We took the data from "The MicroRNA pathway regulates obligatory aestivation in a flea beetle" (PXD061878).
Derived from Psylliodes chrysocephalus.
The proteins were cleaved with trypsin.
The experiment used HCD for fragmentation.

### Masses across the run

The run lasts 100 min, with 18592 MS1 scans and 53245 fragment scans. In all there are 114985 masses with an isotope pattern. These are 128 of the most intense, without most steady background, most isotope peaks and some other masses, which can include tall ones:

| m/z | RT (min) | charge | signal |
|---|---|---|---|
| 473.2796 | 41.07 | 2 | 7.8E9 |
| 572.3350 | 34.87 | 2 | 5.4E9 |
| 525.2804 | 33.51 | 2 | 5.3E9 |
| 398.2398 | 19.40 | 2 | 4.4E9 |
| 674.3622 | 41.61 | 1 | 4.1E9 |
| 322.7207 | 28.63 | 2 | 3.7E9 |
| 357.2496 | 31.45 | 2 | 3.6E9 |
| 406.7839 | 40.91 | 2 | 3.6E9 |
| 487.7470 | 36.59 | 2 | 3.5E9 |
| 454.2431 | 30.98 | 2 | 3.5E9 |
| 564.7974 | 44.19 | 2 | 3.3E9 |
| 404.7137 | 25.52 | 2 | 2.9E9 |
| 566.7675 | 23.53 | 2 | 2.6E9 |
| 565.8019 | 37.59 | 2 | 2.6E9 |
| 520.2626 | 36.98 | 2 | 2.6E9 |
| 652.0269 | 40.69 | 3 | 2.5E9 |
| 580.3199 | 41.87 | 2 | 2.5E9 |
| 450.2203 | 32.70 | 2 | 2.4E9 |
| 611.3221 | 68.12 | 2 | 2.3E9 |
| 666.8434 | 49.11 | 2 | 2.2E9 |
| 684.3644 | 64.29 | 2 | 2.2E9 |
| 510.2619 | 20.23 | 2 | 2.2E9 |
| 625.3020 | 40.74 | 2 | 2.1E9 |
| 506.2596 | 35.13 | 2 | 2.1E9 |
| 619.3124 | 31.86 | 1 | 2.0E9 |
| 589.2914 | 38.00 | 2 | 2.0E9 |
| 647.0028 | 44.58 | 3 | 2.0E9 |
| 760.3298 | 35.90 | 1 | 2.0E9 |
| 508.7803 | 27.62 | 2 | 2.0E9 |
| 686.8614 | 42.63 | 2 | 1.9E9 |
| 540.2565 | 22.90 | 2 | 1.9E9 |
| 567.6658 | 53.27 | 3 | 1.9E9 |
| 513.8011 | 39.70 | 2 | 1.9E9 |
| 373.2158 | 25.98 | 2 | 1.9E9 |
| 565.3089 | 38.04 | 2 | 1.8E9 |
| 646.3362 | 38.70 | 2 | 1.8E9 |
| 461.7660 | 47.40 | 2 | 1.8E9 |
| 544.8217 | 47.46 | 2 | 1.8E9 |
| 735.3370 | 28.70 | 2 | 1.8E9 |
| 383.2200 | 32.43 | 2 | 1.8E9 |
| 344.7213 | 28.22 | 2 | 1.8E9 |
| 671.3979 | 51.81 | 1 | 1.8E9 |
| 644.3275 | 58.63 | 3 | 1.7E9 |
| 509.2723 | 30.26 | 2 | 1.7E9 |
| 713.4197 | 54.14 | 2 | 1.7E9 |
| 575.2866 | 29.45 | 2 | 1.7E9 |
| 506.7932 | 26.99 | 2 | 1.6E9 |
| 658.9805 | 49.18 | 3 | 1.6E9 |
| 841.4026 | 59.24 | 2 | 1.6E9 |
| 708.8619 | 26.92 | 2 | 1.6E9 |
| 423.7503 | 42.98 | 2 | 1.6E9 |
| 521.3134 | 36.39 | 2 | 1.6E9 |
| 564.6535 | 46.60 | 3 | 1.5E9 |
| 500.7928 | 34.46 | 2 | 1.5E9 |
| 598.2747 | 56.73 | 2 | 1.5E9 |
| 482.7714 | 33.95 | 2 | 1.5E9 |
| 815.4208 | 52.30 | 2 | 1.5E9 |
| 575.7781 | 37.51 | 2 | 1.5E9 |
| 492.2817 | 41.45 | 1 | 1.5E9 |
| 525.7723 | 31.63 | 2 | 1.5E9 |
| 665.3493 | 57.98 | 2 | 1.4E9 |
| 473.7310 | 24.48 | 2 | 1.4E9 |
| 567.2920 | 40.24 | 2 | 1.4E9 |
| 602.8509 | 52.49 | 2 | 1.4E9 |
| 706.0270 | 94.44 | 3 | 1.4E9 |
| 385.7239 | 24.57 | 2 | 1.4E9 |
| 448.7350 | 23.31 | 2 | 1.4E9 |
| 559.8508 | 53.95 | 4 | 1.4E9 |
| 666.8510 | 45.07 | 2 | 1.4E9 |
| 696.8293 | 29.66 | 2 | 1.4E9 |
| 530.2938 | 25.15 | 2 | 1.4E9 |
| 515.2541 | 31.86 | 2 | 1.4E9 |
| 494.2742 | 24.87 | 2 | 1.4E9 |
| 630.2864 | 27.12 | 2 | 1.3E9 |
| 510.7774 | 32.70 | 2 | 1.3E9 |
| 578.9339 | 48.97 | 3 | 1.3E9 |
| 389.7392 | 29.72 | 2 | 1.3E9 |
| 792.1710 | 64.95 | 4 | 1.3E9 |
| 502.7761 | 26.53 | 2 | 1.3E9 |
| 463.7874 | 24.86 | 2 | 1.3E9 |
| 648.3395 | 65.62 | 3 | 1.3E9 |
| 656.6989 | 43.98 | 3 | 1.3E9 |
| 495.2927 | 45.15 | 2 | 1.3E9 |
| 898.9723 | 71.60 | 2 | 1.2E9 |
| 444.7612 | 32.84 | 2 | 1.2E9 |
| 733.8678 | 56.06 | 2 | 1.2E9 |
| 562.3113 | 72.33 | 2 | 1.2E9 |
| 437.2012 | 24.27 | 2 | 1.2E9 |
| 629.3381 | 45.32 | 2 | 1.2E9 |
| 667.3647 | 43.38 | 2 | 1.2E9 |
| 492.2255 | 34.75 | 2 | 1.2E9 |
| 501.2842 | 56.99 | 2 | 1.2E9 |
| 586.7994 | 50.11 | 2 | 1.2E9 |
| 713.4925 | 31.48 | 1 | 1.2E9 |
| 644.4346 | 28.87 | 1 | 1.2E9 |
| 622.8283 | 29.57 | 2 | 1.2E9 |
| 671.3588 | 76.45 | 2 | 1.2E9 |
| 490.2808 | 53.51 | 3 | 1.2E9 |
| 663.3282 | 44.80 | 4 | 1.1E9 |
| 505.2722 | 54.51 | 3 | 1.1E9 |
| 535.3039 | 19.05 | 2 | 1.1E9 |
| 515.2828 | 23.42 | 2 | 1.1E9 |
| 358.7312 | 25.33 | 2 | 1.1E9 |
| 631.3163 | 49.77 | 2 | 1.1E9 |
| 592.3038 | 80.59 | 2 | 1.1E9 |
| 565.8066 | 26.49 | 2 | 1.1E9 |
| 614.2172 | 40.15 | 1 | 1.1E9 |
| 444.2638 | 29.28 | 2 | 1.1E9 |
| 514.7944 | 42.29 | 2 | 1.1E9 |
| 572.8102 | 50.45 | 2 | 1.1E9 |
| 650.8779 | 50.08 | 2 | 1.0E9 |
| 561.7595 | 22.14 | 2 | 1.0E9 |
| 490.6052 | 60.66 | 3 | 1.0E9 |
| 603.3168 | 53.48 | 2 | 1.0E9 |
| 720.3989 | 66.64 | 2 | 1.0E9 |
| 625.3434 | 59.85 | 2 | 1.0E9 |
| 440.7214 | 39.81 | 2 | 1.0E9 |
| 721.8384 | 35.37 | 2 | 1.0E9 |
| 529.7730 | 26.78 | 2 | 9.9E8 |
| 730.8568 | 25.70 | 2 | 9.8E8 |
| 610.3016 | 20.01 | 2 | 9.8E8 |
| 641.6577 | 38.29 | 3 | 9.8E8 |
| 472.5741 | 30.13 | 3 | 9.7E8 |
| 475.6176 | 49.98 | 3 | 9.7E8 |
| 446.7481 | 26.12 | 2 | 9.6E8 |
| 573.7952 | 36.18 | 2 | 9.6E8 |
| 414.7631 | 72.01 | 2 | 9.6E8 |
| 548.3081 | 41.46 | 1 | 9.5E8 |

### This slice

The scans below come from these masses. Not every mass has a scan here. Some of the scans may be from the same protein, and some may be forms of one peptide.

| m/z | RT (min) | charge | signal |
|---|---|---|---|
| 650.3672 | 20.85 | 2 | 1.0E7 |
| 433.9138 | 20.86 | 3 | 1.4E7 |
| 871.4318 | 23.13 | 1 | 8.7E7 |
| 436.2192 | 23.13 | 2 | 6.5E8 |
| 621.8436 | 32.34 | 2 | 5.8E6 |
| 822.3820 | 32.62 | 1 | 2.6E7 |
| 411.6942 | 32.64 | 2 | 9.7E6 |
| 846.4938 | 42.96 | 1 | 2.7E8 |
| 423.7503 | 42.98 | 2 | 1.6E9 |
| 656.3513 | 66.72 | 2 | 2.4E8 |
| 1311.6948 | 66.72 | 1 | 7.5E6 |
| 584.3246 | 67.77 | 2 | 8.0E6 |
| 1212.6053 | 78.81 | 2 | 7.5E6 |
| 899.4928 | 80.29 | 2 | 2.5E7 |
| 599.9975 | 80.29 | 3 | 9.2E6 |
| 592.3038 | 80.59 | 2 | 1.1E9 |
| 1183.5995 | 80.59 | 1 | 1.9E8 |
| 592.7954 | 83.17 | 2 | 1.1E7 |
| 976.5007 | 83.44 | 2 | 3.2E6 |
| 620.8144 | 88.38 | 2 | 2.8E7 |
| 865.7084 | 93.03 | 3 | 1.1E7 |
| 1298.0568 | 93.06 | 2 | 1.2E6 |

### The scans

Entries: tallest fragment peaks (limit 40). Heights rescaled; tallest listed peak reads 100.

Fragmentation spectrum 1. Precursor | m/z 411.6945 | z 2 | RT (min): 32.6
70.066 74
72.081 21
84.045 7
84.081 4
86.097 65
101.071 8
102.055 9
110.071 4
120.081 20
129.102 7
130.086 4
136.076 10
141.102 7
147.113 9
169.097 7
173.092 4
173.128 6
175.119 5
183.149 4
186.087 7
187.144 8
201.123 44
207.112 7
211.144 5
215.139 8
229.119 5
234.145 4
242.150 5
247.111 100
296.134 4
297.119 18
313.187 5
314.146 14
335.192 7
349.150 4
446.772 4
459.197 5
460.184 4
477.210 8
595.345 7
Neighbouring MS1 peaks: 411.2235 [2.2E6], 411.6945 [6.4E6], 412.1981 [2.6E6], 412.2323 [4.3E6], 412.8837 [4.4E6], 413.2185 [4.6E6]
Assigned peaks: 247.111 is y2 +PM, 186.087 is b2 +QG, 314.146 is b3 +Q, 477.210 is b4 +Y, 296.134 is b3-H2O, 297.119 is b3-NH3, 459.197 is b4-H2O, 460.184 is b4-NH3, 101.071 is a1, 349.150 is internal GQY, 70.066 is P immonium, 72.081 is V immonium, 84.045 is Q-NH3 immonium, 136.076 is Y immonium
Peptide call: QGQYVPM, 0.90

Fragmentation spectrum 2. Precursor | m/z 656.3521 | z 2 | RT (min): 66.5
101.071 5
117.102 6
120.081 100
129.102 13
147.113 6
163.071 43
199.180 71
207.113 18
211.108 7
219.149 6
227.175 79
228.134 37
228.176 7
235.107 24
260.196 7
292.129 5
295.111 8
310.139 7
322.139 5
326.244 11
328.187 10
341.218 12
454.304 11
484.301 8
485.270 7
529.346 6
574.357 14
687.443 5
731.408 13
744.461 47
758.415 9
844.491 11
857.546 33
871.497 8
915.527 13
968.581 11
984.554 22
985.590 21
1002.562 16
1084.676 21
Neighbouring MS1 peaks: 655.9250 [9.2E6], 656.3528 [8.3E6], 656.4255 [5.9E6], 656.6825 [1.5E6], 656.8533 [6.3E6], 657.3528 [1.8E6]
Assigned peaks: 163.071 is y2 +SG, 310.139 is y3 +F, 731.408 is b6, 844.491 is b7 +L, 915.527 is b8 +A, 1002.562 is b9 +S, 292.129 is y3-H2O, 984.554 is b9-H2O, 322.139 is internal SFS, 341.218 is internal LVQ, 101.071 is Q immonium, 120.081 is F immonium
Peptide call: KLVQDFLASFSG, 0.90
Likely interfering peptide: IIVQIGISNILK, charge 2, m/z 655.92; its peaks: 147.113 is y1, 227.175 is b2, 260.196 is y2, 326.244 is b3, 454.304 is b4, 574.357 is y5, 687.443 is y6, 744.461 is y7, 857.546 is y8, 1084.676 is y10

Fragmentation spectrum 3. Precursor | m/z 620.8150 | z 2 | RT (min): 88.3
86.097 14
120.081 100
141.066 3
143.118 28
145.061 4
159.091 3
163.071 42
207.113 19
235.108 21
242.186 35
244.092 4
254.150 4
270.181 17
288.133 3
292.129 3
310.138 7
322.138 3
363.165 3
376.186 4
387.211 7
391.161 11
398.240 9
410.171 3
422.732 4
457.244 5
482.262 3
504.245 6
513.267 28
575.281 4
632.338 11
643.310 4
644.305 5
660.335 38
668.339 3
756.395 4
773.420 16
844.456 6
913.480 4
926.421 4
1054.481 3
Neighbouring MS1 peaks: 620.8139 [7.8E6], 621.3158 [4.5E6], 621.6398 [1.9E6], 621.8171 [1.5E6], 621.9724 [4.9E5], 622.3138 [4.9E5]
Compared with scan 2, the neutral mass is about 71.07 Da lighter. The peaks in common include scan 2's y2 and y3. Moved by the same mass: scan 2's b6 to 660.335 (b5 here), b7 to 773.420 (b6 here), b8 to 844.456 (b7 here).
Assigned peaks: 163.071 is y2 +SG, 310.138 is y3 +F, 270.181 is b2 +(cam)-LV, 398.240 is b3 +Q, 513.267 is b4 +D, 660.335 is b5 +F, 773.420 is b6 +L, 844.456 is b7 +A, 145.061 is y2-H2O, 292.129 is y3-H2O, 643.310 is b5-NH3, 756.395 is b6-NH3, 913.480 is b8-H2O, 143.118 is a1, 242.186 is a2, 632.338 is a5, 207.113 is internal SF-CO, 235.108 is internal SF, 244.092 is internal QD, 322.138 is internal SFS, 376.186 is internal DFL, 391.161 is internal QDF, 504.245 is internal QDFL, 86.097 is L/I immonium, 120.081 is F immonium
Peptide call: (cam)-LVQDFLASFSG, 0.65

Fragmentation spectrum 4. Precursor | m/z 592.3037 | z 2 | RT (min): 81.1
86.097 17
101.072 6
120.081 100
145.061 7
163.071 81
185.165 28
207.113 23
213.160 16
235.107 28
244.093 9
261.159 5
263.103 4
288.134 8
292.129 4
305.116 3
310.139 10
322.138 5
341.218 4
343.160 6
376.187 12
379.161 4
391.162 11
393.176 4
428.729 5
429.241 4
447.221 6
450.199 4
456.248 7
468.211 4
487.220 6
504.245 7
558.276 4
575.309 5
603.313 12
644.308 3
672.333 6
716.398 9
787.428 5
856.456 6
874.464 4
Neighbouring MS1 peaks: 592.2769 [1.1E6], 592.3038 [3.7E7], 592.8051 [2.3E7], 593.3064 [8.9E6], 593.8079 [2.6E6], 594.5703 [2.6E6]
Relative to scan 2, the neutral mass is about 128.10 Da lighter. Shared peaks include that scan's y2 and y3. Shifted by that mass: scan 2's b6 to 603.313 (b5 here), b7 to 716.398 (b6 here), b8 to 787.428 (b7 here), b9 to 874.464 (b8 here).
Assigned peaks: 163.071 is y2 +SG, 310.139 is y3 +F, 468.211 is y5 +AS, 213.160 is b2 +LV, 341.218 is b3 +Q, 456.248 is b4 +D, 603.313 is b5 +F, 716.398 is b6 +L, 787.428 is b7 +A, 874.464 is b8 +S, 145.061 is y2-H2O, 292.129 is y3-H2O, 379.161 is y4-H2O, 450.199 is y5-H2O, 856.456 is b8-H2O, 185.165 is a2, 207.113 is internal SF-CO, 235.107 is internal SF, 244.093 is internal QD, 261.159 is internal FL, 263.103 is internal DF, 322.138 is internal SFS, 343.160 is internal VQD, 376.187 is internal DFL, 391.162 is internal QDF, 393.176 is internal ASFS, 447.221 is internal DFLA, 504.245 is internal QDFL, 86.097 is L/I immonium, 101.072 is Q immonium, 120.081 is F immonium
Peptide call: LVQDFLASFSG, 0.99

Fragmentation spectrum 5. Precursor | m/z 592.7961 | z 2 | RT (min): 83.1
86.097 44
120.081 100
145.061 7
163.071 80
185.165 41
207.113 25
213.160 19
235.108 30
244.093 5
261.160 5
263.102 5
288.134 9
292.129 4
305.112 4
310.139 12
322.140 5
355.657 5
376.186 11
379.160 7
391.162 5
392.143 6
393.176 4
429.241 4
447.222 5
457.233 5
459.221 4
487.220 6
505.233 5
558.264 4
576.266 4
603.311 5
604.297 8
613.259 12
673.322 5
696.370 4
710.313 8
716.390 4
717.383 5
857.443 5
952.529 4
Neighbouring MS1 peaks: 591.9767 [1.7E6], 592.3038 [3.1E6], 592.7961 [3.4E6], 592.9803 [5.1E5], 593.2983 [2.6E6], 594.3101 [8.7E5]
Compared with scan 4, the neutral mass is about 0.98 Da heavier. The peaks in common include scan 4's b2, y2 and y3. Shifted by that mass: scan 4's b4 to 457.233, b5 to 604.297, b6 to 717.383.
Assigned peaks: 163.071 is y2 +SG, 310.139 is y3 +F, 213.160 is b2 +LV, 457.233 is b4 +Q(deam)D, 604.297 is b5 +F, 717.383 is b6 +L, 145.061 is y2-H2O, 292.129 is y3-H2O, 379.160 is y4-H2O, 857.443 is b8-H2O, 185.165 is a2, 207.113 is internal SF-CO, 235.108 is internal SF, 261.160 is internal FL, 263.102 is internal DF, 322.140 is internal SFS, 376.186 is internal DFL, 392.143 is internal Q(deam)DF, 393.176 is internal ASFS, 447.222 is internal DFLA, 505.233 is internal Q(deam)DFL, 86.097 is L/I immonium, 120.081 is F immonium
Peptide call: LVQ(deam)DFLASFSG, 0.95

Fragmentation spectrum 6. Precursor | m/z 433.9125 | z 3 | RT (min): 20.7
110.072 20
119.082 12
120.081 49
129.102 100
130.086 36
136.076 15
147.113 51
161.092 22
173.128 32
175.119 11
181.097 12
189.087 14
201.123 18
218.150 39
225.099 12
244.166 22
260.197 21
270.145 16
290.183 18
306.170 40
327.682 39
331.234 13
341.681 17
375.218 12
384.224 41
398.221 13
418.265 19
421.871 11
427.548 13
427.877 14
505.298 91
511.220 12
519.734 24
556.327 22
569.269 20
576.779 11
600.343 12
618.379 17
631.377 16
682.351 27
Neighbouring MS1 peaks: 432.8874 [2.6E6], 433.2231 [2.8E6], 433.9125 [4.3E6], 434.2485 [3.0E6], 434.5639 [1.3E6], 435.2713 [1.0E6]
Assigned peaks: 147.113 is y1 +K, 218.150 is y2 +A, 331.234 is y3 +I, 418.265 is y4 +S, 505.298 is y5 +S, 618.379 is y6 +L, 556.327 is y10^2+, 189.087 is b2 +TS, 569.269 is b5 +HKD, 682.351 is b6 +I, 341.681 is b6^2+, 398.221 is b7^2+ +L, 129.102 is y1-H2O, 130.086 is y1-NH3, 201.123 is y2-NH3, 161.092 is a2, 225.099 is internal SH, 110.072 is H immonium
Peptide call: TSHKDILSSIAK, 0.99

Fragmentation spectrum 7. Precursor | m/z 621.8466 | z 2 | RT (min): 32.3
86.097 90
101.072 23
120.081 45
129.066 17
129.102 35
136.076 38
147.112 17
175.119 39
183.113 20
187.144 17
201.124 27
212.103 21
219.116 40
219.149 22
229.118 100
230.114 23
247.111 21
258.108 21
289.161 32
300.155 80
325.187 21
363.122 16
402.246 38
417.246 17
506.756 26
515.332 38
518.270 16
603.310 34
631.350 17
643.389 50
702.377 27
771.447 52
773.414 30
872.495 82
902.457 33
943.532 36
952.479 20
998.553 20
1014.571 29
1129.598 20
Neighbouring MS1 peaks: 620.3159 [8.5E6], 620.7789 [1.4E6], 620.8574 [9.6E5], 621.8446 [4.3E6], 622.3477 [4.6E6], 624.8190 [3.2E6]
Assigned peaks: 175.119 is y1 +R, 289.161 is y2 +N, 402.246 is y3 +L, 515.332 is y4 +L, 643.389 is y5 +Q, 771.447 is y6 +Q, 872.495 is y7 +T, 943.532 is y8 +A, 1014.571 is y9 +A, 1129.598 is y10 +D, 229.118 is b2 +LD, 300.155 is b3 +A, 201.124 is a2, 212.103 is internal TQ-H2O, 230.114 is internal TQ, 258.108 is internal DAA, 86.097 is L/I immonium, 101.072 is Q immonium
Peptide call: LDAATQQLLNR, 0.99

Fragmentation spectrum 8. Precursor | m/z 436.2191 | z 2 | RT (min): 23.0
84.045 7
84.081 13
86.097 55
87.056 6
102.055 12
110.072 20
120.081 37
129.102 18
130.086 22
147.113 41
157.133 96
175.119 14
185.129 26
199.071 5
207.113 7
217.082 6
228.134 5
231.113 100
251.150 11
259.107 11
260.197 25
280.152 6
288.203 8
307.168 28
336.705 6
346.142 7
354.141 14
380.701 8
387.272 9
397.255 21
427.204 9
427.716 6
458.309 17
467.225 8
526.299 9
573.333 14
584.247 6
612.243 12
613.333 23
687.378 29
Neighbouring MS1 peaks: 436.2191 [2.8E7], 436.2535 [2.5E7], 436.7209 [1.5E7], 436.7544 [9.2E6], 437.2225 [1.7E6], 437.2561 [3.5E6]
Assigned peaks: 147.113 is y1 +K, 260.197 is y2 +I, 397.255 is y3 +H, 526.299 is y4 +E, 613.333 is y5 +S, 307.168 is y5^2+, 380.701 is y6^2+ +F, 259.107 is b2 +(pyro)-QF, 346.142 is b3 +S, 612.243 is b5 +EH, 129.102 is y1-H2O, 130.086 is y1-NH3, 84.045 is a1, 231.113 is a2, 584.247 is a5, 199.071 is internal SE-H2O, 217.082 is internal SE, 251.150 is internal HI, 354.141 is internal SEH, 467.225 is internal SEHI, 84.081 is K-NH3 immonium, 86.097 is L/I immonium, 102.055 is E immonium, 110.072 is H immonium, 120.081 is F immonium
Peptide call: (pyro)-QFSEHIK, 0.99
Likely interfering peptide: ALNDAVIR, charge 2, m/z 436.25; its peaks: 175.119 is y1, 185.129 is b2, 288.203 is y2, 387.272 is y3, 458.309 is y4, 573.333 is y5, 687.378 is y6

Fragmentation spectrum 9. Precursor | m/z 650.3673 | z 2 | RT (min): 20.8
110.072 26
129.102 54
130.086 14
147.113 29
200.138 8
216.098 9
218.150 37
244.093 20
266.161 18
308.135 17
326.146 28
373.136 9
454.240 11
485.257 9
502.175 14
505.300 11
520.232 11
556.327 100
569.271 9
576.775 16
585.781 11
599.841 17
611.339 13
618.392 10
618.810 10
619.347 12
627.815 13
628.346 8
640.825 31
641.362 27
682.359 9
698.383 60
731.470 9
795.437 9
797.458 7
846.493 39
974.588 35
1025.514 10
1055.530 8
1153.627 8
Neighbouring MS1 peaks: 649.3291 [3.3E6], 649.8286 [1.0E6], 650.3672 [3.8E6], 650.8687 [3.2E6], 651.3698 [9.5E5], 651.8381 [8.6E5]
Same neutral mass as scan 6, at another charge and at about the same time. The peaks in common include scan 6's b5, b6, y1, y2, y5, y6 and y10^2+.
Assigned peaks: 147.113 is y1 +K, 218.150 is y2 +A, 505.300 is y5 +SSI, 618.392 is y6 +L, 731.470 is y7 +I, 846.493 is y8 +D, 974.588 is y9 +K, 556.327 is y10^2+ +H, 599.841 is y11^2+ +S, 326.146 is b3 +TSH, 454.240 is b4 +K, 569.271 is b5 +D, 682.359 is b6 +I, 795.437 is b7 +L, 485.257 is b9^2+ +SS, 1153.627 is b11 +IA, 129.102 is y1-H2O, 130.086 is y1-NH3, 200.138 is y2-H2O, 308.135 is b3-H2O, 641.362 is precursor-H2O^2+, 266.161 is internal HK, 110.072 is H immonium
Peptide call: TSHKDILSSIAK, 0.99

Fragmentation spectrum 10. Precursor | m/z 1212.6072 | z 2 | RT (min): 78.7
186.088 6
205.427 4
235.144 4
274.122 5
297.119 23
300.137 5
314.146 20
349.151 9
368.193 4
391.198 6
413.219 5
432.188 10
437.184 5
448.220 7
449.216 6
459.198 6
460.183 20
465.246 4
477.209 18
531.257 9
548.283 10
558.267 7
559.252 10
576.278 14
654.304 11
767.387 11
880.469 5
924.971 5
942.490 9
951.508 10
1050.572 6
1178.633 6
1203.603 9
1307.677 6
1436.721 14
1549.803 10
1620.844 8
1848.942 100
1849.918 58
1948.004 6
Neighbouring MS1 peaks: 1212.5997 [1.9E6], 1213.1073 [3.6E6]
Compared with scan 1, this peptide measures about 1601.83 Da heavier. Recurring here: scan 1's b2, b3 and b4. Moved by the same mass: that scan's y2 to 1848.942 (y16 here).
Assigned peaks: 654.304 is y5, 767.387 is y6 +I, 880.469 is y7 +I, 951.508 is y8 +A, 1050.572 is y9 +V, 1178.633 is y10 +Q, 1307.677 is y11 +E, 1436.721 is y12 +E, 1549.803 is y13 +I, 1620.844 is y14 +A, 1848.942 is y16 +PM, 924.971 is y16^2+, 1948.004 is y17 +V, 186.088 is b2 +QG, 314.146 is b3 +Q, 477.209 is b4 +Y, 576.278 is b5 +V, 297.119 is b3-NH3, 459.198 is b4-H2O, 460.183 is b4-NH3, 558.267 is b5-H2O, 559.252 is b5-NH3, 449.216 is a4, 548.283 is a5, 1203.603 is precursor-H2O^2+, 300.137 is internal PMA, 349.151 is internal GQY, 391.198 is internal QYV, 413.219 is internal PMAI, 437.184 is internal IYC(cam), 448.220 is internal GQYV
Peptide call: QGQYVPMAIEEQVAIIYC(cam)GVR, 0.99

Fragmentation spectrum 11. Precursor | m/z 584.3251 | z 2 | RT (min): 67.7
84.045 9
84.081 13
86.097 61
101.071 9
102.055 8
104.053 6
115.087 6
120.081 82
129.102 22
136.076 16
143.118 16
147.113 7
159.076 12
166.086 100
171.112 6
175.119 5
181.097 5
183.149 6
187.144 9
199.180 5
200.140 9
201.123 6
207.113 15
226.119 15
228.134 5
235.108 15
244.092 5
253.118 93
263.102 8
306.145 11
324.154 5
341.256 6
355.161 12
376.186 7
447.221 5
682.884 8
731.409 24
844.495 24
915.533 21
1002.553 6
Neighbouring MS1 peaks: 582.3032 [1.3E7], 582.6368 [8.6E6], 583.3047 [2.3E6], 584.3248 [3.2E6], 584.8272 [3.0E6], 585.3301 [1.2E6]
Compared with scan 2, the neutral mass is about 144.05 Da lighter. The peaks in common include scan 2's b6, b7, b8 and b9. Moved by the same mass: scan 2's y3 to 166.086 (y1 here).
Assigned peaks: 166.086 is y1 +F, 253.118 is y2 +S, 324.154 is y3 +A, 341.256 is b3 +KLV, 731.409 is b6 +QDF, 844.495 is b7 +L, 915.533 is b8 +A, 1002.553 is b9 +S, 235.108 is y2-H2O, 306.145 is y3-H2O, 159.076 is internal AS, 200.140 is internal VQ-CO, 228.134 is internal VQ, 244.092 is internal QD, 263.102 is internal DF, 376.186 is internal DFL, 447.221 is internal DFLA, 84.045 is Q-NH3 immonium, 84.081 is K-NH3 immonium, 86.097 is L/I immonium, 101.071 is Q immonium, 120.081 is F immonium
Peptide call: KLVQDFLASF, 0.99

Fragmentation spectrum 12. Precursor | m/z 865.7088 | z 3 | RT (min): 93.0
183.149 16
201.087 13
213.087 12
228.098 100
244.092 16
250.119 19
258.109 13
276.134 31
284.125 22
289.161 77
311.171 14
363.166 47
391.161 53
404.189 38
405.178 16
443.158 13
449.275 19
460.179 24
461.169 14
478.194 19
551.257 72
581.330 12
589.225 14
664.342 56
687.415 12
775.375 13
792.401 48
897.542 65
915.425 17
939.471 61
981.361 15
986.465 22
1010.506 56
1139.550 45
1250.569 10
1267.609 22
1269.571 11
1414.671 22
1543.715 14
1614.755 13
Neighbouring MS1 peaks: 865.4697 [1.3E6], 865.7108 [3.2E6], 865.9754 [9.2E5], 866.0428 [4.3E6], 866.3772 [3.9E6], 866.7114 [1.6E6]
Assigned peaks: 289.161 is y2 +NR, 404.189 is y3 +D, 551.257 is y4 +F, 276.134 is y4^2+, 664.342 is y5 +L, 792.401 is y6 +Q, 939.471 is y7 +F, 1010.506 is y8 +A, 1139.550 is y9 +E, 1267.609 is y10 +Q, 1414.671 is y11 +F, 1543.715 is y12 +E, 1614.755 is y13 +A, 228.098 is b2 +(ac)-AN, 391.161 is b3 +Y, 478.194 is b4 +S, 981.361 is b8, 775.375 is y6-NH3, 1250.569 is y10-NH3, 460.179 is b4-H2O, 461.169 is b4-NH3, 589.225 is b5-H2O, 363.166 is a3, 201.087 is internal AE, 244.092 is internal DQ, 258.109 is internal QE, 405.178 is internal EFQ
Peptide call: (ac)-ANYSEDQMAEFQEAFQLFDNR, 0.99

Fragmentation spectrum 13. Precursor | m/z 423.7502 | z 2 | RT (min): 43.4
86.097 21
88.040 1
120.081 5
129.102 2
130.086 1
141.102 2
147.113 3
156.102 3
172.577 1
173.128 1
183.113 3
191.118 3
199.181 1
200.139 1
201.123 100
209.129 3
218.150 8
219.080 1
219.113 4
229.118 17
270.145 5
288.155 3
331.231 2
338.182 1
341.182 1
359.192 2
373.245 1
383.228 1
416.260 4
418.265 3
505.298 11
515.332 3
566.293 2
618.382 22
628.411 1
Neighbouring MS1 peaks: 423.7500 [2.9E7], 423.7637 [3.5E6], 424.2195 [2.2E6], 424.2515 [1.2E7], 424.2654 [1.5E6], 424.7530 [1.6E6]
Compared with scan 6, this peptide measures about 453.23 Da lighter. The peaks in common include that scan's y1, y2, y3, y4, y5 and y6. Moved by the same mass: that scan's b6 to 229.118 (b2 here).
Assigned peaks: 147.113 is y1 +K, 218.150 is y2 +A, 331.231 is y3 +I, 418.265 is y4 +S, 505.298 is y5 +S, 618.382 is y6 +L, 229.118 is b2 +DI, 129.102 is y1-H2O, 130.086 is y1-NH3, 200.139 is y2-H2O, 88.040 is a1, 201.123 is a2, 270.145 is internal LSS-H2O, 288.155 is internal LSS, 359.192 is internal SSIA, 86.097 is L/I immonium
Peptide call: DILSSIAK, 0.98

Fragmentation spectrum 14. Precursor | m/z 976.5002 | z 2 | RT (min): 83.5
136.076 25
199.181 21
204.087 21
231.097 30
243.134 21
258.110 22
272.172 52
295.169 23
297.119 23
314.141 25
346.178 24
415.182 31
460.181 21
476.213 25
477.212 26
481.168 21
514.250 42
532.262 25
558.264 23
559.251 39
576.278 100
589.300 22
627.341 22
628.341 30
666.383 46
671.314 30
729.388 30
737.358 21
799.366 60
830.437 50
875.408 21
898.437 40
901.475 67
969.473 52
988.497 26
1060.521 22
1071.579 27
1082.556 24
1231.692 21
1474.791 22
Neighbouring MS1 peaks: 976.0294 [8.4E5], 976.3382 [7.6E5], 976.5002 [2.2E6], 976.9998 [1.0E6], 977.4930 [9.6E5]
Compared with scan 10, this peptide measures about 472.21 Da lighter. The peaks in common include scan 10's b3, b4 and b5. Moved by the same mass: that scan's y6 to 295.169 (y2 here).
Assigned peaks: 295.169 is y2 +IY, 314.141 is b3 +QGQ, 477.212 is b4 +Y, 576.278 is b5 +V, 875.408 is b8 +PMA, 988.497 is b9 +I, 297.119 is b3-NH3, 460.181 is b4-NH3, 558.264 is b5-H2O, 559.251 is b5-NH3, 136.076 is Y immonium
Peptide call: QGQYVPMAIEEQVAIIY, 0.90

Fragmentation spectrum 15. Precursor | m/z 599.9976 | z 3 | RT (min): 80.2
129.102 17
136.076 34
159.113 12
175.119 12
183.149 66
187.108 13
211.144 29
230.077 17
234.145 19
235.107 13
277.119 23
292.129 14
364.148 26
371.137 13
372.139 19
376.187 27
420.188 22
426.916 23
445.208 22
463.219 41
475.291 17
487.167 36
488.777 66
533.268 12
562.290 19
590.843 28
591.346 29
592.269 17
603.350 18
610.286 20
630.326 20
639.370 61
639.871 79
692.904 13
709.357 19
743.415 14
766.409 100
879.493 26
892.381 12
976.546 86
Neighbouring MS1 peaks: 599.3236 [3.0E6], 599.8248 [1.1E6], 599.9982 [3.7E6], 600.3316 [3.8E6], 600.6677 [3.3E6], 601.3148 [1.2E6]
Assigned peaks: 234.145 is y2 +SK, 475.291 is y4 +QI, 603.350 is y5 +Q, 766.409 is y6 +Y, 879.493 is y7 +I, 976.546 is y8 +P, 488.777 is y8^2+, 187.108 is b2 +VS, 463.219 is b4 +FE, 562.290 is b5 +V, 709.357 is b6 +F, 129.102 is y1-H2O, 445.208 is b4-H2O, 159.113 is a2, 183.149 is internal LP-CO, 211.144 is internal LP, 235.107 is internal SF, 277.119 is internal FE, 292.129 is internal YQ, 364.148 is internal SFE, 376.187 is internal FEV, 420.188 is internal YQQ, 630.326 is internal PIYQQ, 136.076 is Y immonium
Peptide call: VSFEVFLPIYQQISK, 0.99

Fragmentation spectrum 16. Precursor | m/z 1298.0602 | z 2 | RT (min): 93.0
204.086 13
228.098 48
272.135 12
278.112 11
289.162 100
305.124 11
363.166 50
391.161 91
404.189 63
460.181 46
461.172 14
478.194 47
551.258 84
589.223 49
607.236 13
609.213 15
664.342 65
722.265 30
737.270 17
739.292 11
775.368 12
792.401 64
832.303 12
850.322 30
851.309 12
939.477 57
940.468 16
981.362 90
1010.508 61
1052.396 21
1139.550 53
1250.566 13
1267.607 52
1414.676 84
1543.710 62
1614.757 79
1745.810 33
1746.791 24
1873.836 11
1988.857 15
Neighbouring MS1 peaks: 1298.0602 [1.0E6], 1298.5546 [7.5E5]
The same neutral mass as scan 12, in a different charge state and at about the same time. Recurring here: scan 12's y6, y7, y8, y9, y10, y11, y12 and y13.
Assigned peaks: 289.162 is y2 +NR, 404.189 is y3 +D, 551.258 is y4 +F, 664.342 is y5 +L, 792.401 is y6 +Q, 939.477 is y7 +F, 1010.508 is y8 +A, 1139.550 is y9 +E, 1267.607 is y10 +Q, 1414.676 is y11 +F, 1543.710 is y12 +E, 1614.757 is y13 +A, 1745.810 is y14 +M, 228.098 is b2 +(ac)-AN, 391.161 is b3 +Y, 478.194 is b4 +S, 607.236 is b5 +E, 722.265 is b6 +D, 850.322 is b7 +Q, 981.362 is b8 +M, 1052.396 is b9 +A, 272.135 is y2-NH3, 775.368 is y6-NH3, 460.181 is b4-H2O, 461.172 is b4-NH3, 589.223 is b5-H2O, 832.303 is b7-H2O, 363.166 is a3, 278.112 is internal NY
Peptide call: (ac)-ANYSEDQMAEFQEAFQLFDNR, 0.99

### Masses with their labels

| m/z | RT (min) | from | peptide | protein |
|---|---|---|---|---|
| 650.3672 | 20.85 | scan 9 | TSHKDILSSIAK | ATP synthase subunit alpha (A0A9P0DC57) |
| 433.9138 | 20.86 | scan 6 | TSHKDILSSIAK | ATP synthase subunit alpha (A0A9P0DC57) |
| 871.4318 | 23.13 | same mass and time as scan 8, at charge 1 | (pyro)-QFSEHIK | ATP synthase subunit alpha (A0A9P0DC57) |
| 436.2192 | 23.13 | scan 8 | (pyro)-QFSEHIK | ATP synthase subunit alpha (A0A9P0DC57) |
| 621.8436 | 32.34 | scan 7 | LDAATQQLLNR | ATP synthase subunit alpha (A0A9P0DC57) |
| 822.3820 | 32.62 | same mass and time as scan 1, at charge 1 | QGQYVPM | ATP synthase subunit alpha (A0A9P0DC57) |
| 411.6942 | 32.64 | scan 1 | QGQYVPM | ATP synthase subunit alpha (A0A9P0DC57) |
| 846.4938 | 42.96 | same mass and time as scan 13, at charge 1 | DILSSIAK | ATP synthase subunit alpha (A0A9P0DC57) |
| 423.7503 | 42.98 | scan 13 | DILSSIAK | ATP synthase subunit alpha (A0A9P0DC57) |
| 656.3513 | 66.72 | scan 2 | KLVQDFLASFSG | ATP synthase subunit alpha (A0A9P0DC57) |
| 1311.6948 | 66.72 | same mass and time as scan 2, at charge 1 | KLVQDFLASFSG | ATP synthase subunit alpha (A0A9P0DC57) |
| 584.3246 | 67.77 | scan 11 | KLVQDFLASF | ATP synthase subunit alpha (A0A9P0DC57) |
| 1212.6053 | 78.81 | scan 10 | QGQYVPMAIEEQVAIIYC(cam)GVR | ATP synthase subunit alpha (A0A9P0DC57) |
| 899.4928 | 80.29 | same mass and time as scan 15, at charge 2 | VSFEVFLPIYQQISK | EF-hand domain-containing protein (A0A9P0DCN2) |
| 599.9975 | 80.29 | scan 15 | VSFEVFLPIYQQISK | EF-hand domain-containing protein (A0A9P0DCN2) |
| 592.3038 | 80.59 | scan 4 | LVQDFLASFSG | ATP synthase subunit alpha (A0A9P0DC57) |
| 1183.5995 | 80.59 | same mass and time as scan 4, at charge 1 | LVQDFLASFSG | ATP synthase subunit alpha (A0A9P0DC57) |
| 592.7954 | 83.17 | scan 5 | LVQ(deam)DFLASFSG | ATP synthase subunit alpha (A0A9P0DC57) |
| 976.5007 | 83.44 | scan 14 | QGQYVPMAIEEQVAIIY | ATP synthase subunit alpha (A0A9P0DC57) |
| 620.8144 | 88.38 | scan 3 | (cam)-LVQDFLASFSG (uncertain) | ATP synthase subunit alpha (A0A9P0DC57), if the peptide is right |
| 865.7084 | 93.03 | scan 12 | (ac)-ANYSEDQMAEFQEAFQLFDNR | EF-hand domain-containing protein (A0A9P0DCN2) |
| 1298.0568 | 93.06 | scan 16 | (ac)-ANYSEDQMAEFQEAFQLFDNR | EF-hand domain-containing protein (A0A9P0DCN2) |

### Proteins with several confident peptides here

- Scans 1, 2, 4, 5, 6, 7, 8, 9, 10, 11, 13 and 14: 10 peptides of ATP synthase subunit alpha (PSYICH_LOCUS15136, A0A9P0DC57). These scans cover residues 451-461, 471-491, 508-526 and 540-551 of its 551 residues. Scan 3 may belong here too.
- Scans 12, 15 and 16: 2 peptides of EF-hand domain-containing protein (PSYICH_LOCUS14015, A0A9P0DCN2). These scans cover residues 2-22 and 61-75 of its 147 residues.